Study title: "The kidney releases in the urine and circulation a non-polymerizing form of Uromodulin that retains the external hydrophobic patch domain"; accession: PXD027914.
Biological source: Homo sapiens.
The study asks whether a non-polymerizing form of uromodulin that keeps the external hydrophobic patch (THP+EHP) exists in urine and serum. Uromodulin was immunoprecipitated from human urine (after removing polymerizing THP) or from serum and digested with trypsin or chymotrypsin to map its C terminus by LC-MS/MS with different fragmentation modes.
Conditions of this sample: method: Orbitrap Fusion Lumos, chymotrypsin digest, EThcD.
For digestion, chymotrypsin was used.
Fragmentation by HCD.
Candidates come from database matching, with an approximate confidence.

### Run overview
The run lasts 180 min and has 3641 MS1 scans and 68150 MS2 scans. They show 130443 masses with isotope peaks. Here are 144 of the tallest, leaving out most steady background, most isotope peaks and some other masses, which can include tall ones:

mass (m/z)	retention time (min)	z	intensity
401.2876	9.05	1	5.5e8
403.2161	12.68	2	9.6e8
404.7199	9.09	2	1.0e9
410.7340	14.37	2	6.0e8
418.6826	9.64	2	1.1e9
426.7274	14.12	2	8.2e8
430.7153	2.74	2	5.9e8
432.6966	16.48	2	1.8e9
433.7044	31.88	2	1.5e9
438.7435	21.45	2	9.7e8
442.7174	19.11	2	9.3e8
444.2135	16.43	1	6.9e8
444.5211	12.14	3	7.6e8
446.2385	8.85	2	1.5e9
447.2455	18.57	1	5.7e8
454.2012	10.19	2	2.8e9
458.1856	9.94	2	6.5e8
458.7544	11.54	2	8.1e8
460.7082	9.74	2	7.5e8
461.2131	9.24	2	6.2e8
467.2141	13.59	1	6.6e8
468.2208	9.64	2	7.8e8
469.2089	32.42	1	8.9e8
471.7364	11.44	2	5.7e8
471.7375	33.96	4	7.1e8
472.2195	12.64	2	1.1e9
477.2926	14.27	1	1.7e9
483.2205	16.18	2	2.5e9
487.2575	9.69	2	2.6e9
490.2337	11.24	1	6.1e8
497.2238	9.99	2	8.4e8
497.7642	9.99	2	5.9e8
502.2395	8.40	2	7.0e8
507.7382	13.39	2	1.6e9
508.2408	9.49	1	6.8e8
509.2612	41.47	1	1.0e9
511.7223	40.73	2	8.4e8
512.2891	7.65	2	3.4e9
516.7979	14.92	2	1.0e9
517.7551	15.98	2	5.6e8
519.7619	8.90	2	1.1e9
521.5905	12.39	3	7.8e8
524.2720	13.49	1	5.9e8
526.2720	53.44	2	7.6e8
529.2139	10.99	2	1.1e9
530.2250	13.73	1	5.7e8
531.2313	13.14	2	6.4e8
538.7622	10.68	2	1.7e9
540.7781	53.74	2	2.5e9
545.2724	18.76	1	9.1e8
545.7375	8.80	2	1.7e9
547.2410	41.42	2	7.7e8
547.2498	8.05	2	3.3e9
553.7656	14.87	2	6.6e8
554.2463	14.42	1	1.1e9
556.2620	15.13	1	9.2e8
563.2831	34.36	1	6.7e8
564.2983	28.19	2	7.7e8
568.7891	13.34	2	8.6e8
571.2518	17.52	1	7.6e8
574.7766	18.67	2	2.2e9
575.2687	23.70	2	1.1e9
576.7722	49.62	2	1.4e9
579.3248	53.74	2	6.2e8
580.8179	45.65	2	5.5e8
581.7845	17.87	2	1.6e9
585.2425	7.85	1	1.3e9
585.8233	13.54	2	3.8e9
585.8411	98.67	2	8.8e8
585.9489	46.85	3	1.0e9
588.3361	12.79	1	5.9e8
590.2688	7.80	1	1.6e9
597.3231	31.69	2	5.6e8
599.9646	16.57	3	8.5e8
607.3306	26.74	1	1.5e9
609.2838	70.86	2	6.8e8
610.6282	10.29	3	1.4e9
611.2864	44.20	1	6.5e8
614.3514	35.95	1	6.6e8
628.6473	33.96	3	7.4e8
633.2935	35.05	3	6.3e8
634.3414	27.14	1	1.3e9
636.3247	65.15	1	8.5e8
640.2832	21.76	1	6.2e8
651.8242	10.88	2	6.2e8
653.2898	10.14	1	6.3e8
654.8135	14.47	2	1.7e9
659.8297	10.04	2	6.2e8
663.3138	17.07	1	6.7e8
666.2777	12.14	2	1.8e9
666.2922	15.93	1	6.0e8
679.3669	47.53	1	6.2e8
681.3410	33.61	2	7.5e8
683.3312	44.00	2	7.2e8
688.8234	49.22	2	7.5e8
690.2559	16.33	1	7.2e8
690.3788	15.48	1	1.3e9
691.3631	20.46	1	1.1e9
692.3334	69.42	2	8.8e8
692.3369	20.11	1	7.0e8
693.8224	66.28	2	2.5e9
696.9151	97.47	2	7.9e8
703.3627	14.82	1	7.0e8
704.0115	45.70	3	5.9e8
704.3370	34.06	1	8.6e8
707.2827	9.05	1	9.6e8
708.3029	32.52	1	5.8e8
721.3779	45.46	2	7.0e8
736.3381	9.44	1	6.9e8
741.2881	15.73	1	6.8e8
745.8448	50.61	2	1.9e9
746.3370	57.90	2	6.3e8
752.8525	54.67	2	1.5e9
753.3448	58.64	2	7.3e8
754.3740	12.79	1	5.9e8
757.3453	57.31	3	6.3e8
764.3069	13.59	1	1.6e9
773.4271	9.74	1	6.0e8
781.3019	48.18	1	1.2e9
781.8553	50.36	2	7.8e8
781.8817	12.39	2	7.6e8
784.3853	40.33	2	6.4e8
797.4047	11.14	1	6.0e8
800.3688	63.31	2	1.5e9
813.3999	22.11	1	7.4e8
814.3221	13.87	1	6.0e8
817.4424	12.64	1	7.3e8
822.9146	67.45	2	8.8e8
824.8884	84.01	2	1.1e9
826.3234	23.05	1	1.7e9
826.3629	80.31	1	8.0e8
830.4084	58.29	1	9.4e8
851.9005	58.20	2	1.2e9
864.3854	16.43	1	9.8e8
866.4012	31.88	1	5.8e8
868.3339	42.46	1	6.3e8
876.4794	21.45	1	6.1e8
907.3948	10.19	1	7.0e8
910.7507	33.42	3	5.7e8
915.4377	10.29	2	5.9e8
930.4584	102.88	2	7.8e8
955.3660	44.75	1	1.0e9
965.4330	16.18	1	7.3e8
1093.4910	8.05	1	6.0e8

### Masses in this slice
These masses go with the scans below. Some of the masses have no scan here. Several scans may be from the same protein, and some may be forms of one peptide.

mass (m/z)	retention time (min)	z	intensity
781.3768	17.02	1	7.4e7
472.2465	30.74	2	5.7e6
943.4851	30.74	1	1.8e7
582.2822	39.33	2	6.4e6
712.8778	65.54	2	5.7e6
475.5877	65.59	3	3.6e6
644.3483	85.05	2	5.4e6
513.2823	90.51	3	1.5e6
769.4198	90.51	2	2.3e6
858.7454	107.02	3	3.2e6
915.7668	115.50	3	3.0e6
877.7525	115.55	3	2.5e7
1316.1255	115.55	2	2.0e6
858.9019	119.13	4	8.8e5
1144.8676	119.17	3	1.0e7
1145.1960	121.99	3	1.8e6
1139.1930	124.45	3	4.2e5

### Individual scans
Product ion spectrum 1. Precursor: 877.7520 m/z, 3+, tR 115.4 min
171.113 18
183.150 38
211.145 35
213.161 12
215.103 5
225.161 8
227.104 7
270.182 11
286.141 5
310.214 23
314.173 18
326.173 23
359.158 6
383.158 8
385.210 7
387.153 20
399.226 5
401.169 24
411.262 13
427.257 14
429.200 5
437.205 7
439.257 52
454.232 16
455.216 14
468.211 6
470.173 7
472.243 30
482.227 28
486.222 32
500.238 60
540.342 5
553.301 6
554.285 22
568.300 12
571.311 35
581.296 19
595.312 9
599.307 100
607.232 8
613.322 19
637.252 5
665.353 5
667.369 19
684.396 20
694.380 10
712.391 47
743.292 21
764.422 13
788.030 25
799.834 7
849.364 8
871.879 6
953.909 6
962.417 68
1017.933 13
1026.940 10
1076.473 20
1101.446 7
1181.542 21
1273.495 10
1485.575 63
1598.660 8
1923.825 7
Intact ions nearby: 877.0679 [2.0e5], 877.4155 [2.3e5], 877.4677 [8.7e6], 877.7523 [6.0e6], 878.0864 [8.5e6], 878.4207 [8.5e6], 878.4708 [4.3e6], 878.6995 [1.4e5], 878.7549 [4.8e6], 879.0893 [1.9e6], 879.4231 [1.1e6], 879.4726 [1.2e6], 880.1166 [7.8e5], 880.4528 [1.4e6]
Peptide: GLVPIVEPEVIPDGDHDLEHC(cam)QY, confident
Annotated peaks:
171.113 18 b2
183.150 38 unknown
211.145 35 unknown
213.161 12 unknown
215.103 5 unknown
225.161 8 unknown
227.104 7 unknown
270.182 11 b3
286.141 5 unknown
310.214 23 internal LVP
314.173 18 unknown
326.173 23 internal VEP
359.158 6 unknown
383.158 8 unknown
385.210 7 unknown
387.153 20 unknown
399.226 5 unknown
401.169 24 unknown
411.262 13 unknown
427.257 14 unknown
429.200 5 unknown
437.205 7 unknown
439.257 52 internal PIVE
454.232 16 unknown
455.216 14 internal VEPE
468.211 6 unknown
470.173 7 y3
472.243 30 unknown
482.227 28 unknown
486.222 32 unknown
500.238 60 unknown
540.342 5 unknown
553.301 6 unknown
554.285 22 unknown
568.300 12 unknown
571.311 35 unknown
581.296 19 unknown
595.312 9 unknown
599.307 100 unknown
607.232 8 y4
613.322 19 unknown
637.252 5 y10(2+)
665.353 5 internal PIVEPE
667.369 19 unknown
684.396 20 unknown
694.380 10 unknown
712.391 47 unknown
743.292 21 y12(2+)
764.422 13 unknown
788.030 25 y20(3+)
799.834 7 y13(2+)
849.364 8 y6
871.879 6 unknown
953.909 6 y16-17(2+)
962.417 68 y16(2+)
1017.933 13 y17-18(2+)
1026.940 10 y17(2+)
1076.473 20 y18(2+)
1101.446 7 y8
1181.542 21 y20(2+)
1273.495 10 y10
1485.575 63 y12
1598.660 8 y13
1923.825 7 y16

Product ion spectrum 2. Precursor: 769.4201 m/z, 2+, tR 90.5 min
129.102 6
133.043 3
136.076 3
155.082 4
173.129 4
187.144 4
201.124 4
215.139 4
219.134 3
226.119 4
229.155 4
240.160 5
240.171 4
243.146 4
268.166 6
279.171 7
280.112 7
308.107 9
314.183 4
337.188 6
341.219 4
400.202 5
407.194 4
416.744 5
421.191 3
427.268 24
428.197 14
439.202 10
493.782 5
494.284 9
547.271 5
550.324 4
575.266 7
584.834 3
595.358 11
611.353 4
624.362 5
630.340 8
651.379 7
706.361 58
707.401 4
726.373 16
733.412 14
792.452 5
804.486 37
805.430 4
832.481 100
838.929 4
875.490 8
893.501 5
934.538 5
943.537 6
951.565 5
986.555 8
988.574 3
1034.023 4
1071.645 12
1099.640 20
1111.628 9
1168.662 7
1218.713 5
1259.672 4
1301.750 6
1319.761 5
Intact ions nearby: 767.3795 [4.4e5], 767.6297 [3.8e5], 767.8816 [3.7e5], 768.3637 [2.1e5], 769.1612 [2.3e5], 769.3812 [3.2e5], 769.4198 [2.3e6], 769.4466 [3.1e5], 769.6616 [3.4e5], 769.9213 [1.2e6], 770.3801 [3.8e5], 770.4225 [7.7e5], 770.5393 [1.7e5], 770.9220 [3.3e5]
Peptide: HRTVPAAVPGIC(cam)FL, probable
Annotated peaks:
129.102 6 unknown
133.043 3 C(cam) immonium
136.076 3 unknown
155.082 4 internal PG
173.129 4 internal TV-28
187.144 4 unknown
201.124 4 internal TV
215.139 4 unknown
219.134 3 unknown
226.119 4 unknown
229.155 4 unknown
240.160 5 unknown
240.171 4 unknown
243.146 4 unknown
268.166 6 internal VPA
279.171 7 y2
280.112 7 internal C(cam)F-28
308.107 9 internal C(cam)F
314.183 4 unknown
337.188 6 unknown
341.219 4 unknown
400.202 5 unknown
407.194 4 unknown
416.744 5 b8(2+)
421.191 3 y3-18
427.268 24 unknown
428.197 14 internal PGIC(cam)
439.202 10 y3
493.782 5 b10(2+)
494.284 9 b4
547.271 5 unknown
550.324 4 b11(2+)
575.266 7 internal PGIC(cam)F
584.834 3 unknown
595.358 11 unknown
611.353 4 unknown
624.362 5 unknown
630.340 8 b12(2+)
651.379 7 unknown
706.361 58 y6
707.401 4 unknown
726.373 16 unknown
733.412 14 b7
792.452 5 unknown
804.486 37 a8
805.430 4 y7
832.481 100 b8
838.929 4 unknown
875.490 8 unknown
893.501 5 unknown
934.538 5 unknown
943.537 6 unknown
951.565 5 unknown
986.555 8 b10
988.574 3 unknown
1034.023 4 unknown
1071.645 12 a11
1099.640 20 b11
1111.628 9 unknown
1168.662 7 unknown
1218.713 5 unknown
1259.672 4 b12
1301.750 6 unknown
1319.761 5 unknown

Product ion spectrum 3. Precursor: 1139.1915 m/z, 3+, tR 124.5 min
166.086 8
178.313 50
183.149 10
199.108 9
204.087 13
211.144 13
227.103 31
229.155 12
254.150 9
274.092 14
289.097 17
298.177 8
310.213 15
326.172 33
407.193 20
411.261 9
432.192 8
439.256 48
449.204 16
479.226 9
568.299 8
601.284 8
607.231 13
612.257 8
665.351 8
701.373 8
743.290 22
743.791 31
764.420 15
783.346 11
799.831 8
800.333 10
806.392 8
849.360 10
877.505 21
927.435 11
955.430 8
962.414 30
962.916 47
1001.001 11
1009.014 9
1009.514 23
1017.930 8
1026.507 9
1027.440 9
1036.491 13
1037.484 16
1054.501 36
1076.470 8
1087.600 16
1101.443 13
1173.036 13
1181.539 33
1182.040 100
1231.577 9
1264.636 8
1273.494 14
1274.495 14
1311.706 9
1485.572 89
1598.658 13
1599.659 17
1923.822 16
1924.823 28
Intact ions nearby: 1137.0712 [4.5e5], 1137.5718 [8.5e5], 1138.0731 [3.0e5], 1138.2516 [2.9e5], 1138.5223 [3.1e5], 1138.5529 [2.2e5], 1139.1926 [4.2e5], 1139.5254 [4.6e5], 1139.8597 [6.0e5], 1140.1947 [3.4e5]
Peptide: ASIC(cam)QQN(-nh3)GLVPIVEPEVIPDGDHDLEHC(cam)QY, unlikely; else ASIC(cam)Q(-nh3)QNGLVPIVEPEVIPDGDHDLEHC(cam)QY, unlikely; else ASIC(cam)QQ(-nh3)NGLVPIVEPEVIPDGDHDLEHC(cam)QY, unlikely
Annotated peaks (top candidate):
166.086 8 unknown
178.313 50 unknown
183.149 10 unknown
199.108 9 unknown
204.087 13 unknown
211.144 13 unknown
227.103 31 unknown
229.155 12 unknown
254.150 9 b3-18
274.092 14 unknown
289.097 17 unknown
298.177 8 unknown
310.213 15 internal LVP
326.172 33 internal VEP
407.193 20 unknown
411.261 9 unknown
432.192 8 b4
439.256 48 internal PIVE
449.204 16 unknown
479.226 9 unknown
568.299 8 unknown
601.284 8 unknown
607.231 13 y4
612.257 8 unknown
665.351 8 internal PIVEPE
701.373 8 unknown
743.290 22 y12(2+)
743.791 31 y12(2+) 13C
764.420 15 unknown
783.346 11 unknown
799.831 8 y13(2+)
800.333 10 y13(2+) 13C
806.392 8 unknown
849.360 10 y6
877.505 21 unknown
927.435 11 a9
955.430 8 b9
962.414 30 y16(2+)
962.916 47 y16(2+) 13C
1001.001 11 unknown
1009.014 9 unknown
1009.514 23 unknown
1017.930 8 y17-18(2+)
1026.507 9 a10
1027.440 9 unknown
1036.491 13 b10-18
1037.484 16 unknown
1054.501 36 b10
1076.470 8 y18(2+)
1087.600 16 unknown
1101.443 13 y8
1173.036 13 y20-17(2+)
1181.539 33 y20(2+)
1182.040 100 unknown
1231.577 9 unknown
1264.636 8 b12
1273.494 14 y10
1274.495 14 y10 13C
1311.706 9 unknown
1485.572 89 y12
1598.658 13 y13
1599.659 17 y13 13C
1923.822 16 y16
1924.823 28 y16 13C

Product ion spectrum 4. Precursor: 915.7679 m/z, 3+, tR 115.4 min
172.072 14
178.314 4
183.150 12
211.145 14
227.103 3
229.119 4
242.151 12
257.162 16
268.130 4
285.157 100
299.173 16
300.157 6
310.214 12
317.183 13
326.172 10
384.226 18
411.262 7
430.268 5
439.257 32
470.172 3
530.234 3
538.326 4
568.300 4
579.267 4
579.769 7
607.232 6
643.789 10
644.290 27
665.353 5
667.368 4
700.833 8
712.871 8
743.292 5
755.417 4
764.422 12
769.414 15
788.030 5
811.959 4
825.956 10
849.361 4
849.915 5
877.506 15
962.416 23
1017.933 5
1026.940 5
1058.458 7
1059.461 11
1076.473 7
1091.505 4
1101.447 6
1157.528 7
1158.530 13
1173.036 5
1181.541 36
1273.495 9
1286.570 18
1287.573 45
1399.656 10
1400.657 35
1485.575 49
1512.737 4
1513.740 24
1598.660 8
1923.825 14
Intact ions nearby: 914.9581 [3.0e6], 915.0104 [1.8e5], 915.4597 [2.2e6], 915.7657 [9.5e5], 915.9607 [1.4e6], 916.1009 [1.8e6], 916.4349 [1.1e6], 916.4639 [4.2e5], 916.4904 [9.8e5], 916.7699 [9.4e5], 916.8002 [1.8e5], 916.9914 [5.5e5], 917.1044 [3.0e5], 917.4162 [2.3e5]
Relative to scan 1, the neutral mass is about 114.05 Da heavier. The peaks in common include that scan's y12, y12(2+), y13, y16, y16(2+), y17(2+), y18(2+) and y20(2+). Shifted by that mass: scan 1's b2 to 285.157 (b3 here), b3 to 384.226 (b4 here).
Peptide: NGLVPIVEPEVIPDGDHDLEHC(cam)QY, confident
Annotated peaks:
172.072 14 b2
178.314 4 unknown
183.150 12 internal PI-28
211.145 14 internal PI
227.103 3 internal EP
229.119 4 internal VE
242.151 12 unknown
257.162 16 a3
268.130 4 b3-17
285.157 100 b3
299.173 16 unknown
300.157 6 unknown
310.214 12 internal LVP
317.183 13 unknown
326.172 10 internal VEP
384.226 18 b4
411.262 7 unknown
430.268 5 unknown
439.257 32 internal PIVE
470.172 3 y3
530.234 3 unknown
538.326 4 unknown
568.300 4 unknown
579.267 4 unknown
579.769 7 unknown
607.232 6 y4
643.789 10 unknown
644.290 27 unknown
665.353 5 internal PIVEPE
667.368 4 unknown
700.833 8 unknown
712.871 8 unknown
743.292 5 y12(2+)
755.417 4 unknown
764.422 12 unknown
769.414 15 unknown
788.030 5 unknown
811.959 4 unknown
825.956 10 unknown
849.361 4 y6
849.915 5 unknown
877.506 15 unknown
962.416 23 y16(2+)
1017.933 5 y17-18(2+)
1026.940 5 y17(2+)
1058.458 7 unknown
1059.461 11 unknown
1076.473 7 y18(2+)
1091.505 4 unknown
1101.447 6 y8
1157.528 7 unknown
1158.530 13 unknown
1173.036 5 y20-17(2+)
1181.541 36 y20(2+)
1273.495 9 y10
1286.570 18 unknown
1287.573 45 unknown
1399.656 10 unknown
1400.657 35 unknown
1485.575 49 y12
1512.737 4 unknown
1513.740 24 unknown
1598.660 8 y13
1923.825 14 y16

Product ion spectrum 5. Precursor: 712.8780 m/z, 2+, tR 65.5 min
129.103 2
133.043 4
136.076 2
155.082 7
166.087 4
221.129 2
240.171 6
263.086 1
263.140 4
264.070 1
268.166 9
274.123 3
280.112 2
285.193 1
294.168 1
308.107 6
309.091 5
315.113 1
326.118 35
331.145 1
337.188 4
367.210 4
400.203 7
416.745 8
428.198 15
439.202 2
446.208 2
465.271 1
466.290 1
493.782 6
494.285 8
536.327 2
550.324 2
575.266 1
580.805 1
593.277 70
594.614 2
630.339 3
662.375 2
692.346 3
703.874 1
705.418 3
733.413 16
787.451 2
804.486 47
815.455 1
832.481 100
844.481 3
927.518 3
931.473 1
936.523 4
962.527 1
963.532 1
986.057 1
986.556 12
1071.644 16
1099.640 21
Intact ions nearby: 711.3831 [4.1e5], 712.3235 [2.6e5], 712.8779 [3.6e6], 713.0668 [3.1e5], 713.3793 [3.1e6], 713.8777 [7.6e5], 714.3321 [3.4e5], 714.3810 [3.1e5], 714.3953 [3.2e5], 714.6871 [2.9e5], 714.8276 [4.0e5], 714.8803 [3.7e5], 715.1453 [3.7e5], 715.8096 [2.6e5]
Compared with scan 2, the neutral mass is about 113.08 Da lighter. Recurring here: scan 2's b7, b8, b8(2+), b10, b10(2+), b11, b11(2+) and b12(2+). Shifted by that mass: that scan's y2 to 166.087 (y1 here), y3 to 326.118 (y2 here), y6 to 593.277 (y5 here), y7 to 692.346 (y6 here).
Peptide: HRTVPAAVPGIC(cam)F, confident
Annotated peaks:
129.103 2 unknown
133.043 4 C(cam) immonium
136.076 2 unknown
155.082 7 internal PG
166.087 4 y1
221.129 2 unknown
240.171 6 unknown
263.086 1 unknown
263.140 4 unknown
264.070 1 unknown
268.166 9 internal VPA
274.123 3 internal IC(cam)
280.112 2 unknown
285.193 1 unknown
294.168 1 b2
308.107 6 y2-18
309.091 5 unknown
315.113 1 unknown
326.118 35 y2
331.145 1 internal GIC(cam)
337.188 4 unknown
367.210 4 b7(2+)
400.203 7 unknown
416.745 8 b8(2+)
428.198 15 internal PGIC(cam)
439.202 2 y3
446.208 2 unknown
465.271 1 b9(2+)
466.290 1 a4
493.782 6 b10(2+)
494.285 8 b4
536.327 2 unknown
550.324 2 b11(2+)
575.266 1 unknown
580.805 1 unknown
593.277 70 y5
594.614 2 unknown
630.339 3 b12(2+)
662.375 2 b6
692.346 3 y6
703.874 1 precursor-18(2+)
705.418 3 a7
733.413 16 b7
787.451 2 unknown
804.486 47 a8
815.455 1 b8-17
832.481 100 b8
844.481 3 unknown
927.518 3 unknown
931.473 1 y9
936.523 4 unknown
962.527 1 unknown
963.532 1 unknown
986.057 1 unknown
986.556 12 b10
1071.644 16 a11
1099.640 21 b11

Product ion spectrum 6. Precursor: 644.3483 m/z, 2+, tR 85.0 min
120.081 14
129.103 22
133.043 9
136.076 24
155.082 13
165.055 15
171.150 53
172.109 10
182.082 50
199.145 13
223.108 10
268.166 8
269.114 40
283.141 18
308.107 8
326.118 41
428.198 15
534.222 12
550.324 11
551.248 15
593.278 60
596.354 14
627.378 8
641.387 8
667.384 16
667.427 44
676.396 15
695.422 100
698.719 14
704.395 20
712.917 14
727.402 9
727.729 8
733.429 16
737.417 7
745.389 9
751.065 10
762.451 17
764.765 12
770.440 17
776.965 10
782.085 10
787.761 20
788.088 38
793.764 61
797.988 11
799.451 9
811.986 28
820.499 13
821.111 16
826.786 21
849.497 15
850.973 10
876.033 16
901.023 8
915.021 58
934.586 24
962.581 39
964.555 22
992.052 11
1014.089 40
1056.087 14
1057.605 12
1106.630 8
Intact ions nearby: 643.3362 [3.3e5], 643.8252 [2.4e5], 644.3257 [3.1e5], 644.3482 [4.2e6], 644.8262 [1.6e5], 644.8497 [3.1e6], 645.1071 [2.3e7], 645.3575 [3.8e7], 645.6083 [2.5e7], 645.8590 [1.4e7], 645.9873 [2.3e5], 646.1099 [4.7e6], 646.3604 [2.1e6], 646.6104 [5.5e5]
Compared with scan 5, this peptide measures about 137.06 Da lighter. Recurring here: that scan's y2 and y5. Shifted by that mass: that scan's b7 to 596.354 (b6 here), b8 to 695.422 (b7 here), b10 to 849.497 (b9 here), b11 to 962.581 (b10 here).
Peptide: RTVPAAVPGIC(cam)F, probable
Annotated peaks:
120.081 14 F immonium
129.103 22 unknown
133.043 9 C(cam) immonium
136.076 24 unknown
155.082 13 unknown
165.055 15 unknown
171.150 53 unknown
172.109 10 unknown
182.082 50 unknown
199.145 13 unknown
223.108 10 unknown
268.166 8 internal VPA
269.114 40 unknown
283.141 18 unknown
308.107 8 y2-18
326.118 41 y2
428.198 15 internal PGIC(cam)
534.222 12 unknown
550.324 11 unknown
551.248 15 unknown
593.278 60 y5
596.354 14 b6
627.378 8 unknown
641.387 8 unknown
667.384 16 unknown
667.427 44 a7
676.396 15 unknown
695.422 100 b7
698.719 14 unknown
704.395 20 unknown
712.917 14 unknown
727.402 9 unknown
727.729 8 unknown
733.429 16 unknown
737.417 7 unknown
745.389 9 unknown
751.065 10 unknown
762.451 17 unknown
764.765 12 unknown
770.440 17 unknown
776.965 10 unknown
782.085 10 unknown
787.761 20 unknown
788.088 38 unknown
793.764 61 unknown
797.988 11 unknown
799.451 9 unknown
811.986 28 unknown
820.499 13 unknown
821.111 16 unknown
826.786 21 unknown
849.497 15 b9
850.973 10 unknown
876.033 16 unknown
901.023 8 unknown
915.021 58 unknown
934.586 24 a10
962.581 39 b10
964.555 22 unknown
992.052 11 unknown
1014.089 40 unknown
1056.087 14 unknown
1057.605 12 unknown
1106.630 8 unknown

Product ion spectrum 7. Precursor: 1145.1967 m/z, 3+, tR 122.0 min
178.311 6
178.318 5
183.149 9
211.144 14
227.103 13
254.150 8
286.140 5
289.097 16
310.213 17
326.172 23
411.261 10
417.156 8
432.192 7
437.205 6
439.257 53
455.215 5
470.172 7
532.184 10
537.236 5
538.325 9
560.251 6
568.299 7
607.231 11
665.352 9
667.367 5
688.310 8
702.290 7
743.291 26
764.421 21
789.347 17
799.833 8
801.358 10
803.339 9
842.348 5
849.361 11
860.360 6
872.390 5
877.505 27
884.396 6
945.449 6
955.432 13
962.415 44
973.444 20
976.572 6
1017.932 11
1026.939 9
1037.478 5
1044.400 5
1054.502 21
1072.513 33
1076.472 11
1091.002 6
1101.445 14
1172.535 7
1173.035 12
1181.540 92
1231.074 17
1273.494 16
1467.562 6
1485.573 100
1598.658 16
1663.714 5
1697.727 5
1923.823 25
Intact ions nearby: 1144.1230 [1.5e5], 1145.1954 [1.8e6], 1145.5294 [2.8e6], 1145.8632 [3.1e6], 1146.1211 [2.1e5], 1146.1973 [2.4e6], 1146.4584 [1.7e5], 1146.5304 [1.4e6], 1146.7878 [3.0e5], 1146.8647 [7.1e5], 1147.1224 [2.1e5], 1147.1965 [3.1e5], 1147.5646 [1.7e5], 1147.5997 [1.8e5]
Compared with scan 4, the neutral mass is about 688.29 Da heavier. The peaks in common include that scan's y12, y12(2+), y13, y16, y16(2+), y17(2+), y18(2+) and y20(2+). Moved by the same mass: that scan's b2 to 860.360 (b8 here), b3 to 973.444 (b9 here), b4 to 1072.513 (b10 here).
Peptide: ASIC(cam)QQN(deam)GLVPIVEPEVIPDGDHDLEHC(cam)QY, confident
Annotated peaks:
178.311 6 unknown
178.318 5 unknown
183.149 9 internal PI-28
211.144 14 internal PI
227.103 13 internal EP
254.150 8 b3-18
286.140 5 internal N(deam)GL
289.097 16 internal C(cam)Q
310.213 17 internal LVP
326.172 23 internal VEP
411.261 10 unknown
417.156 8 internal C(cam)QQ
432.192 7 b4
437.205 6 unknown
439.257 53 internal PIVE
455.215 5 internal VEPE
470.172 7 y3
532.184 10 internal C(cam)QQN(deam)
537.236 5 unknown
538.325 9 unknown
560.251 6 b5
568.299 7 unknown
607.231 11 y4
665.352 9 internal PIVEPE
667.367 5 unknown
688.310 8 b6
702.290 7 unknown
743.291 26 y12(2+)
764.421 21 unknown
789.347 17 unknown
799.833 8 y13(2+)
801.358 10 unknown
803.339 9 b7
842.348 5 b8-18
849.361 11 y6
860.360 6 b8
872.390 5 unknown
877.505 27 unknown
884.396 6 unknown
945.449 6 a9
955.432 13 b9-18
962.415 44 y16(2+)
973.444 20 b9
976.572 6 unknown
1017.932 11 y17-18(2+)
1026.939 9 y17(2+)
1037.478 5 unknown
1044.400 5 unknown
1054.502 21 b10-18
1072.513 33 b10
1076.472 11 y18(2+)
1091.002 6 unknown
1101.445 14 y8
1172.535 7 y20-18(2+)
1173.035 12 y20-17(2+)
1181.540 92 y20(2+)
1231.074 17 y21(2+)
1273.494 16 y10
1467.562 6 y12-18
1485.573 100 y12
1598.658 16 y13
1663.714 5 unknown
1697.727 5 y14
1923.823 25 y16

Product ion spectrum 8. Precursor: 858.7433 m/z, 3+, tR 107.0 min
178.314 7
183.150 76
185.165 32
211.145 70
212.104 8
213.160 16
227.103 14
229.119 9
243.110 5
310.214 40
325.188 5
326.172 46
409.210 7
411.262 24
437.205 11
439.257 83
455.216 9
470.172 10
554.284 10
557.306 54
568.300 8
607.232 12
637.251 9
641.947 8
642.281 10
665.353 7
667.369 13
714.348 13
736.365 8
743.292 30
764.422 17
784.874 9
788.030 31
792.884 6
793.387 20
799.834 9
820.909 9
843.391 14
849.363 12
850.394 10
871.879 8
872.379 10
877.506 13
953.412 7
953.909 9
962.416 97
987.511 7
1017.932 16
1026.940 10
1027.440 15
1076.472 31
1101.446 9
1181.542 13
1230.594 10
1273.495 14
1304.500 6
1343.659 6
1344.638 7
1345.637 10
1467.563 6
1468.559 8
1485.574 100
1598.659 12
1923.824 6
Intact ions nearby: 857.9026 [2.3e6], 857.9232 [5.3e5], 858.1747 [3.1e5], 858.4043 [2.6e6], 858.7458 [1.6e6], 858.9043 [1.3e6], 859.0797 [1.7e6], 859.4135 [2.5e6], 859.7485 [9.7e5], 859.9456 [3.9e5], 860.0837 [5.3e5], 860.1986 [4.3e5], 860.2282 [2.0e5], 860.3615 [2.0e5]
Compared with scan 1, the neutral mass is about 57.03 Da lighter. The peaks in common include scan 1's y13, y13(2+), y16, y16(2+), y17(2+), y18(2+), y20(2+) and y20(3+). Moved by the same mass: that scan's b3 to 213.160 (b2 here).
Peptide: LVPIVEPEVIPDGDHDLEHC(cam)QY, confident
Annotated peaks:
178.314 7 unknown
183.150 76 internal PI-28
185.165 32 a2
211.145 70 internal PI
212.104 8 unknown
213.160 16 b2
227.103 14 internal EP
229.119 9 internal VE
243.110 5 unknown
310.214 40 b3
325.188 5 unknown
326.172 46 internal VEP
409.210 7 unknown
411.262 24 unknown
437.205 11 unknown
439.257 83 internal PIVE
455.216 9 internal VEPE
470.172 10 y3
554.284 10 unknown
557.306 54 unknown
568.300 8 unknown
607.232 12 y4
637.251 9 y10(2+)
641.947 8 unknown
642.281 10 unknown
665.353 7 internal PIVEPE
667.369 13 unknown
714.348 13 unknown
736.365 8 unknown
743.292 30 y12(2+)
764.422 17 unknown
784.874 9 unknown
788.030 31 y20(3+)
792.884 6 unknown
793.387 20 unknown
799.834 9 y13(2+)
820.909 9 unknown
843.391 14 unknown
849.363 12 y6
850.394 10 unknown
871.879 8 unknown
872.379 10 unknown
877.506 13 b8
953.412 7 y16-18(2+)
953.909 9 y16-17(2+)
962.416 97 y16(2+)
987.511 7 unknown
1017.932 16 y17-18(2+)
1026.940 10 y17(2+)
1027.440 15 y17(2+) 13C
1076.472 31 y18(2+)
1101.446 9 y8
1181.542 13 y20(2+)
1230.594 10 unknown
1273.495 14 y10
1304.500 6 unknown
1343.659 6 unknown
1344.638 7 unknown
1345.637 10 unknown
1467.563 6 y12-18
1468.559 8 y12-17
1485.574 100 y12
1598.659 12 y13
1923.824 6 y16

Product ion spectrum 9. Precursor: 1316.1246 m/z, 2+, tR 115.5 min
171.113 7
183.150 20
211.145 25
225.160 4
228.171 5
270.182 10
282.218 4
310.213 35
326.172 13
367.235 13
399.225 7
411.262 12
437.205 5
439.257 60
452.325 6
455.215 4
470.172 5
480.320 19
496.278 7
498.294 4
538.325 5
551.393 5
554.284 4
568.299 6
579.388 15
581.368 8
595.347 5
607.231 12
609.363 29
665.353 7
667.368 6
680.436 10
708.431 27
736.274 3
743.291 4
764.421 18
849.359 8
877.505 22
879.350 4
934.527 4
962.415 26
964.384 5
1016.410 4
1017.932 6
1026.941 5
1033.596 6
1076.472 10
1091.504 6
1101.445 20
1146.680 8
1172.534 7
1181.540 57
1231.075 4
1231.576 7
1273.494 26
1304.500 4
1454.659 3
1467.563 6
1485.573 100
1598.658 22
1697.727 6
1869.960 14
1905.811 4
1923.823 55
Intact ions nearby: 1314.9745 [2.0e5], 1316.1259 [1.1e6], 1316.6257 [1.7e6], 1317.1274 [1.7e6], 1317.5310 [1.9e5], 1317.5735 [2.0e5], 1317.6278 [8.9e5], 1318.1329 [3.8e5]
Same neutral mass as scan 1, in a different charge state and at about the same time. The peaks in common include that scan's y12, y12(2+), y13, y16, y16(2+), y17(2+), y18(2+) and y20(2+).
Peptide: GLVPIVEPEVIPDGDHDLEHC(cam)QY, confident
Annotated peaks:
171.113 7 b2
183.150 20 internal PI-28
211.145 25 internal PI
225.160 4 unknown
228.171 5 unknown
270.182 10 b3
282.218 4 unknown
310.213 35 internal LVP
326.172 13 internal VEP
367.235 13 b4
399.225 7 unknown
411.262 12 unknown
437.205 5 unknown
439.257 60 internal PIVE
452.325 6 a5
455.215 4 internal VEPE
470.172 5 y3
480.320 19 b5
496.278 7 unknown
498.294 4 unknown
538.325 5 unknown
551.393 5 a6
554.284 4 unknown
568.299 6 unknown
579.388 15 b6
581.368 8 unknown
595.347 5 unknown
607.231 12 y4
609.363 29 unknown
665.353 7 internal PIVEPE
667.368 6 unknown
680.436 10 a7
708.431 27 b7
736.274 3 y5
743.291 4 y12(2+)
764.421 18 unknown
849.359 8 y6
877.505 22 unknown
879.350 4 unknown
934.527 4 b9
962.415 26 y16(2+)
964.384 5 y7
1016.410 4 unknown
1017.932 6 y17-18(2+)
1026.941 5 y17(2+)
1033.596 6 b10
1076.472 10 y18(2+)
1091.504 6 unknown
1101.445 20 y8
1146.680 8 b11
1172.534 7 y20-18(2+)
1181.540 57 y20(2+)
1231.075 4 y21(2+)
1231.576 7 y21(2+) 13C
1273.494 26 y10
1304.500 4 unknown
1454.659 3 unknown
1467.563 6 y12-18
1485.573 100 y12
1598.658 22 y13
1697.727 6 y14
1869.960 14 unknown
1905.811 4 y16-18
1923.823 55 y16

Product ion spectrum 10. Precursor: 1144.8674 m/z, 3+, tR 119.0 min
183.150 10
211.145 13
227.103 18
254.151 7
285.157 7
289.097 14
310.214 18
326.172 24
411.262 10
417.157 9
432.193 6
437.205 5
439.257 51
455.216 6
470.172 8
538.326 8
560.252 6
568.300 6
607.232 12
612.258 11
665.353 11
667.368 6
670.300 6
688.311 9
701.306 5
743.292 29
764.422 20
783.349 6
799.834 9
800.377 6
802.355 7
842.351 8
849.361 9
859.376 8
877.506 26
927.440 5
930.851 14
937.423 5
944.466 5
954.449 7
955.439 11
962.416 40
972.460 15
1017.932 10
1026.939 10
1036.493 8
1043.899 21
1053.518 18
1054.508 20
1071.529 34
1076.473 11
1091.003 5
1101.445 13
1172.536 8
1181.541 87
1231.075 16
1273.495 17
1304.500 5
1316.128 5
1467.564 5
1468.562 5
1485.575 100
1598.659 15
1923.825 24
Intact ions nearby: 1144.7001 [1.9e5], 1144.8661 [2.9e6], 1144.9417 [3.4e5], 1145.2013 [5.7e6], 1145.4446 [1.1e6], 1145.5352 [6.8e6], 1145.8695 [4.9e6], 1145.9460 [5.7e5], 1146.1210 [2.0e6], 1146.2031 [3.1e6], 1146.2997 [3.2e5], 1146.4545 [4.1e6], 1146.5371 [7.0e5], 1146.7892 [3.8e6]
Against scan 7, the neutral mass is about 0.99 Da lighter. The peaks in common include that scan's y13, y13(2+), y16, y16(2+), y17(2+), y18(2+), y20(2+) and y21(2+). Shifted by that mass: that scan's b7 to 802.355, b8 to 859.376, b9 to 972.460, b10 to 1071.529.
Peptide: ASIC(cam)QQNGLVPIVEPEVIPDGDHDLEHC(cam)QY, confident
Annotated peaks:
183.150 10 internal PI-28
211.145 13 internal PI
227.103 18 internal EP
254.151 7 b3-18
285.157 7 internal NGL
289.097 14 internal C(cam)Q
310.214 18 internal LVP
326.172 24 internal VEP
411.262 10 unknown
417.157 9 internal C(cam)QQ
432.193 6 b4
437.205 5 unknown
439.257 51 internal PIVE
455.216 6 internal VEPE
470.172 8 y3
538.326 8 unknown
560.252 6 b5
568.300 6 unknown
607.232 12 y4
612.258 11 unknown
665.353 11 internal PIVEPE
667.368 6 unknown
670.300 6 b6-18
688.311 9 b6
701.306 5 unknown
743.292 29 y12(2+)
764.422 20 unknown
783.349 6 unknown
799.834 9 y13(2+)
800.377 6 unknown
802.355 7 b7
842.351 8 b8-17
849.361 9 y6
859.376 8 b8
877.506 26 unknown
927.440 5 unknown
930.851 14 unknown
937.423 5 unknown
944.466 5 a9
954.449 7 b9-18
955.439 11 b9-17
962.416 40 y16(2+)
972.460 15 b9
1017.932 10 y17-18(2+)
1026.939 10 y17(2+)
1036.493 8 unknown
1043.899 21 unknown
1053.518 18 b10-18
1054.508 20 b10-17
1071.529 34 b10
1076.473 11 y18(2+)
1091.003 5 unknown
1101.445 13 y8
1172.536 8 y20-18(2+)
1181.541 87 y20(2+)
1231.075 16 y21(2+)
1273.495 17 y10
1304.500 5 unknown
1316.128 5 y23(2+)
1467.564 5 y12-18
1468.562 5 y12-17
1485.575 100 y12
1598.659 15 y13
1923.825 24 y16

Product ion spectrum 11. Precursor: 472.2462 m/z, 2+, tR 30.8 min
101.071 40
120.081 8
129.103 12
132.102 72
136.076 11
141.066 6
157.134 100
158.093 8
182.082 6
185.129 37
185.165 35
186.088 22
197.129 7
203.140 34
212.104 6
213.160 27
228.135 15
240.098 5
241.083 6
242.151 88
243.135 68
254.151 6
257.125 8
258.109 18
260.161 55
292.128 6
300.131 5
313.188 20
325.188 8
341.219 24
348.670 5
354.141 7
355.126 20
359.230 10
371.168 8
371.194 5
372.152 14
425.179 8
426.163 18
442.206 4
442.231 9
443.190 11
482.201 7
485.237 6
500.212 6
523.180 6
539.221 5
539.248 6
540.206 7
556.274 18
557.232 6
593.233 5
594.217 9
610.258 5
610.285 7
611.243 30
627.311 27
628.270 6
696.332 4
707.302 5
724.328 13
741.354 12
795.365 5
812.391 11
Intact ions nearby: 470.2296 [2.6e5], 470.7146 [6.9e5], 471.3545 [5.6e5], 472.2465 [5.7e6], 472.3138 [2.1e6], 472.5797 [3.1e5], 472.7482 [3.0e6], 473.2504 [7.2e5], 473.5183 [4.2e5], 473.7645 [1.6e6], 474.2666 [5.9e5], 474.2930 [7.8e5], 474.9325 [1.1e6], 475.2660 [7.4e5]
Peptide: AIQENANAL, confident
Annotated peaks:
101.071 40 Q immonium
120.081 8 unknown
129.103 12 unknown
132.102 72 y1
136.076 11 unknown
141.066 6 unknown
157.134 100 a2
158.093 8 unknown
182.082 6 unknown
185.129 37 b2
185.165 35 unknown
186.088 22 unknown
197.129 7 unknown
203.140 34 y2
212.104 6 unknown
213.160 27 unknown
228.135 15 unknown
240.098 5 unknown
241.083 6 unknown
242.151 88 unknown
243.135 68 unknown
254.151 6 unknown
257.125 8 internal ANA
258.109 18 unknown
260.161 55 unknown
292.128 6 unknown
300.131 5 internal NAN
313.188 20 b3
325.188 8 unknown
341.219 24 unknown
348.670 5 unknown
354.141 7 internal QEN-18
355.126 20 unknown
359.230 10 unknown
371.168 8 internal NANA
371.194 5 y4-17
372.152 14 internal QEN
425.179 8 unknown
426.163 18 unknown
442.206 4 unknown
442.231 9 b4
443.190 11 internal QENA
482.201 7 unknown
485.237 6 y5-17
500.212 6 unknown
523.180 6 unknown
539.221 5 unknown
539.248 6 b5-17
540.206 7 unknown
556.274 18 b5
557.232 6 unknown
593.233 5 unknown
594.217 9 unknown
610.258 5 unknown
610.285 7 b6-17
611.243 30 unknown
627.311 27 b6
628.270 6 unknown
696.332 4 unknown
707.302 5 unknown
724.328 13 b7-17
741.354 12 b7
795.365 5 b8-17
812.391 11 b8

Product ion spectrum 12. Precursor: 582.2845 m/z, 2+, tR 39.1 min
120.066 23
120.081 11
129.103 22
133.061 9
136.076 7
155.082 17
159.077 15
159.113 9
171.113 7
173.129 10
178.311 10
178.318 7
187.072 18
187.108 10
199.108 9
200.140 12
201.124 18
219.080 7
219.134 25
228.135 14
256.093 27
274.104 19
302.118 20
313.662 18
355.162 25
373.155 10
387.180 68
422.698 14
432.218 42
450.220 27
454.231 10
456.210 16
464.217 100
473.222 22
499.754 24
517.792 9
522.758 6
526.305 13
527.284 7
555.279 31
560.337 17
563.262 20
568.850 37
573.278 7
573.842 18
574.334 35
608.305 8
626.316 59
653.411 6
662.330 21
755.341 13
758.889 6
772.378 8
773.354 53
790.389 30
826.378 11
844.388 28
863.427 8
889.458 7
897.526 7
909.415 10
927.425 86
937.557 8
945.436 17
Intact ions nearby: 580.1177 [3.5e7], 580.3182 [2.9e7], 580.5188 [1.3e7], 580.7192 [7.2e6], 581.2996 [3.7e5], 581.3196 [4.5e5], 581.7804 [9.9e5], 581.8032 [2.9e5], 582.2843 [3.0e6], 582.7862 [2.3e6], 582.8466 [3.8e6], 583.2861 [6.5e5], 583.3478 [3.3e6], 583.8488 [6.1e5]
Peptide: TPEQVAM(ox)ATVT, probable
Annotated peaks:
120.066 23 y1
120.081 11 unknown
129.103 22 unknown
133.061 9 unknown
136.076 7 unknown
155.082 17 unknown
159.077 15 unknown
159.113 9 unknown
171.113 7 a2
173.129 10 unknown
178.311 10 unknown
178.318 7 unknown
187.072 18 unknown
187.108 10 unknown
199.108 9 b2
200.140 12 unknown
201.124 18 y2-18
219.080 7 unknown
219.134 25 y2
228.135 14 unknown
256.093 27 unknown
274.104 19 unknown
302.118 20 unknown
313.662 18 unknown
355.162 25 internal PEQ
373.155 10 unknown
387.180 68 unknown
422.698 14 unknown
432.218 42 unknown
450.220 27 unknown
454.231 10 internal PEQV
456.210 16 b4
464.217 100 unknown
473.222 22 unknown
499.754 24 unknown
517.792 9 unknown
522.758 6 unknown
526.305 13 unknown
527.284 7 a5
555.279 31 b5
560.337 17 unknown
563.262 20 unknown
568.850 37 unknown
573.278 7 precursor-18(2+)
573.842 18 unknown
574.334 35 unknown
608.305 8 b6-18
626.316 59 b6
653.411 6 unknown
662.330 21 unknown
755.341 13 b7-18
758.889 6 unknown
772.378 8 unknown
773.354 53 b7
790.389 30 unknown
826.378 11 b8-18
844.388 28 b8
863.427 8 unknown
889.458 7 unknown
897.526 7 unknown
909.415 10 unknown
927.425 86 b9-18
937.557 8 unknown
945.436 17 b9

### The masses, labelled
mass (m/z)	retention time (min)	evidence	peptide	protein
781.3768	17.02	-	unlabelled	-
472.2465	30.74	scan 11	AIQENANAL	ALDOB
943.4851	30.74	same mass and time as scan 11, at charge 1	AIQENANAL	ALDOB
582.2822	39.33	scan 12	TPEQVAM(ox)ATVT	ALDOB
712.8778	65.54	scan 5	HRTVPAAVPGIC(cam)F	ALDOB
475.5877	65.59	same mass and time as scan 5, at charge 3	HRTVPAAVPGIC(cam)F	ALDOB
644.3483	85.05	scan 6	RTVPAAVPGIC(cam)F	ALDOB
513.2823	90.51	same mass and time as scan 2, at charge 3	HRTVPAAVPGIC(cam)FL	ALDOB
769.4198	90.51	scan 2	HRTVPAAVPGIC(cam)FL	ALDOB
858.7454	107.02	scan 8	LVPIVEPEVIPDGDHDLEHC(cam)QY	ALDOB
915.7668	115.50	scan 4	NGLVPIVEPEVIPDGDHDLEHC(cam)QY	ALDOB
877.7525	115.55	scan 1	GLVPIVEPEVIPDGDHDLEHC(cam)QY	ALDOB
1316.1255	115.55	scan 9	GLVPIVEPEVIPDGDHDLEHC(cam)QY	ALDOB
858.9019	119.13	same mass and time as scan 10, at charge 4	ASIC(cam)QQNGLVPIVEPEVIPDGDHDLEHC(cam)QY	ALDOB
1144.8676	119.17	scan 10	ASIC(cam)QQNGLVPIVEPEVIPDGDHDLEHC(cam)QY	ALDOB
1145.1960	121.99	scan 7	ASIC(cam)QQN(deam)GLVPIVEPEVIPDGDHDLEHC(cam)QY	ALDOB
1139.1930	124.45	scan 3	ASIC(cam)QQN(-nh3)GLVPIVEPEVIPDGDHDLEHC(cam)QY (only a guess)	ALDOB, if the peptide is right

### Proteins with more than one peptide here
- Scans 1, 2, 4, 5, 6, 7, 8, 9, 10, 11 and 12: 9 peptides of Fructose-bisphosphate aldolase B (ALDOB, P05062). These scans cover residues 163-171, 175-204, 245-255 and 258-271 of its 364 residues. Scan 3 may belong here too.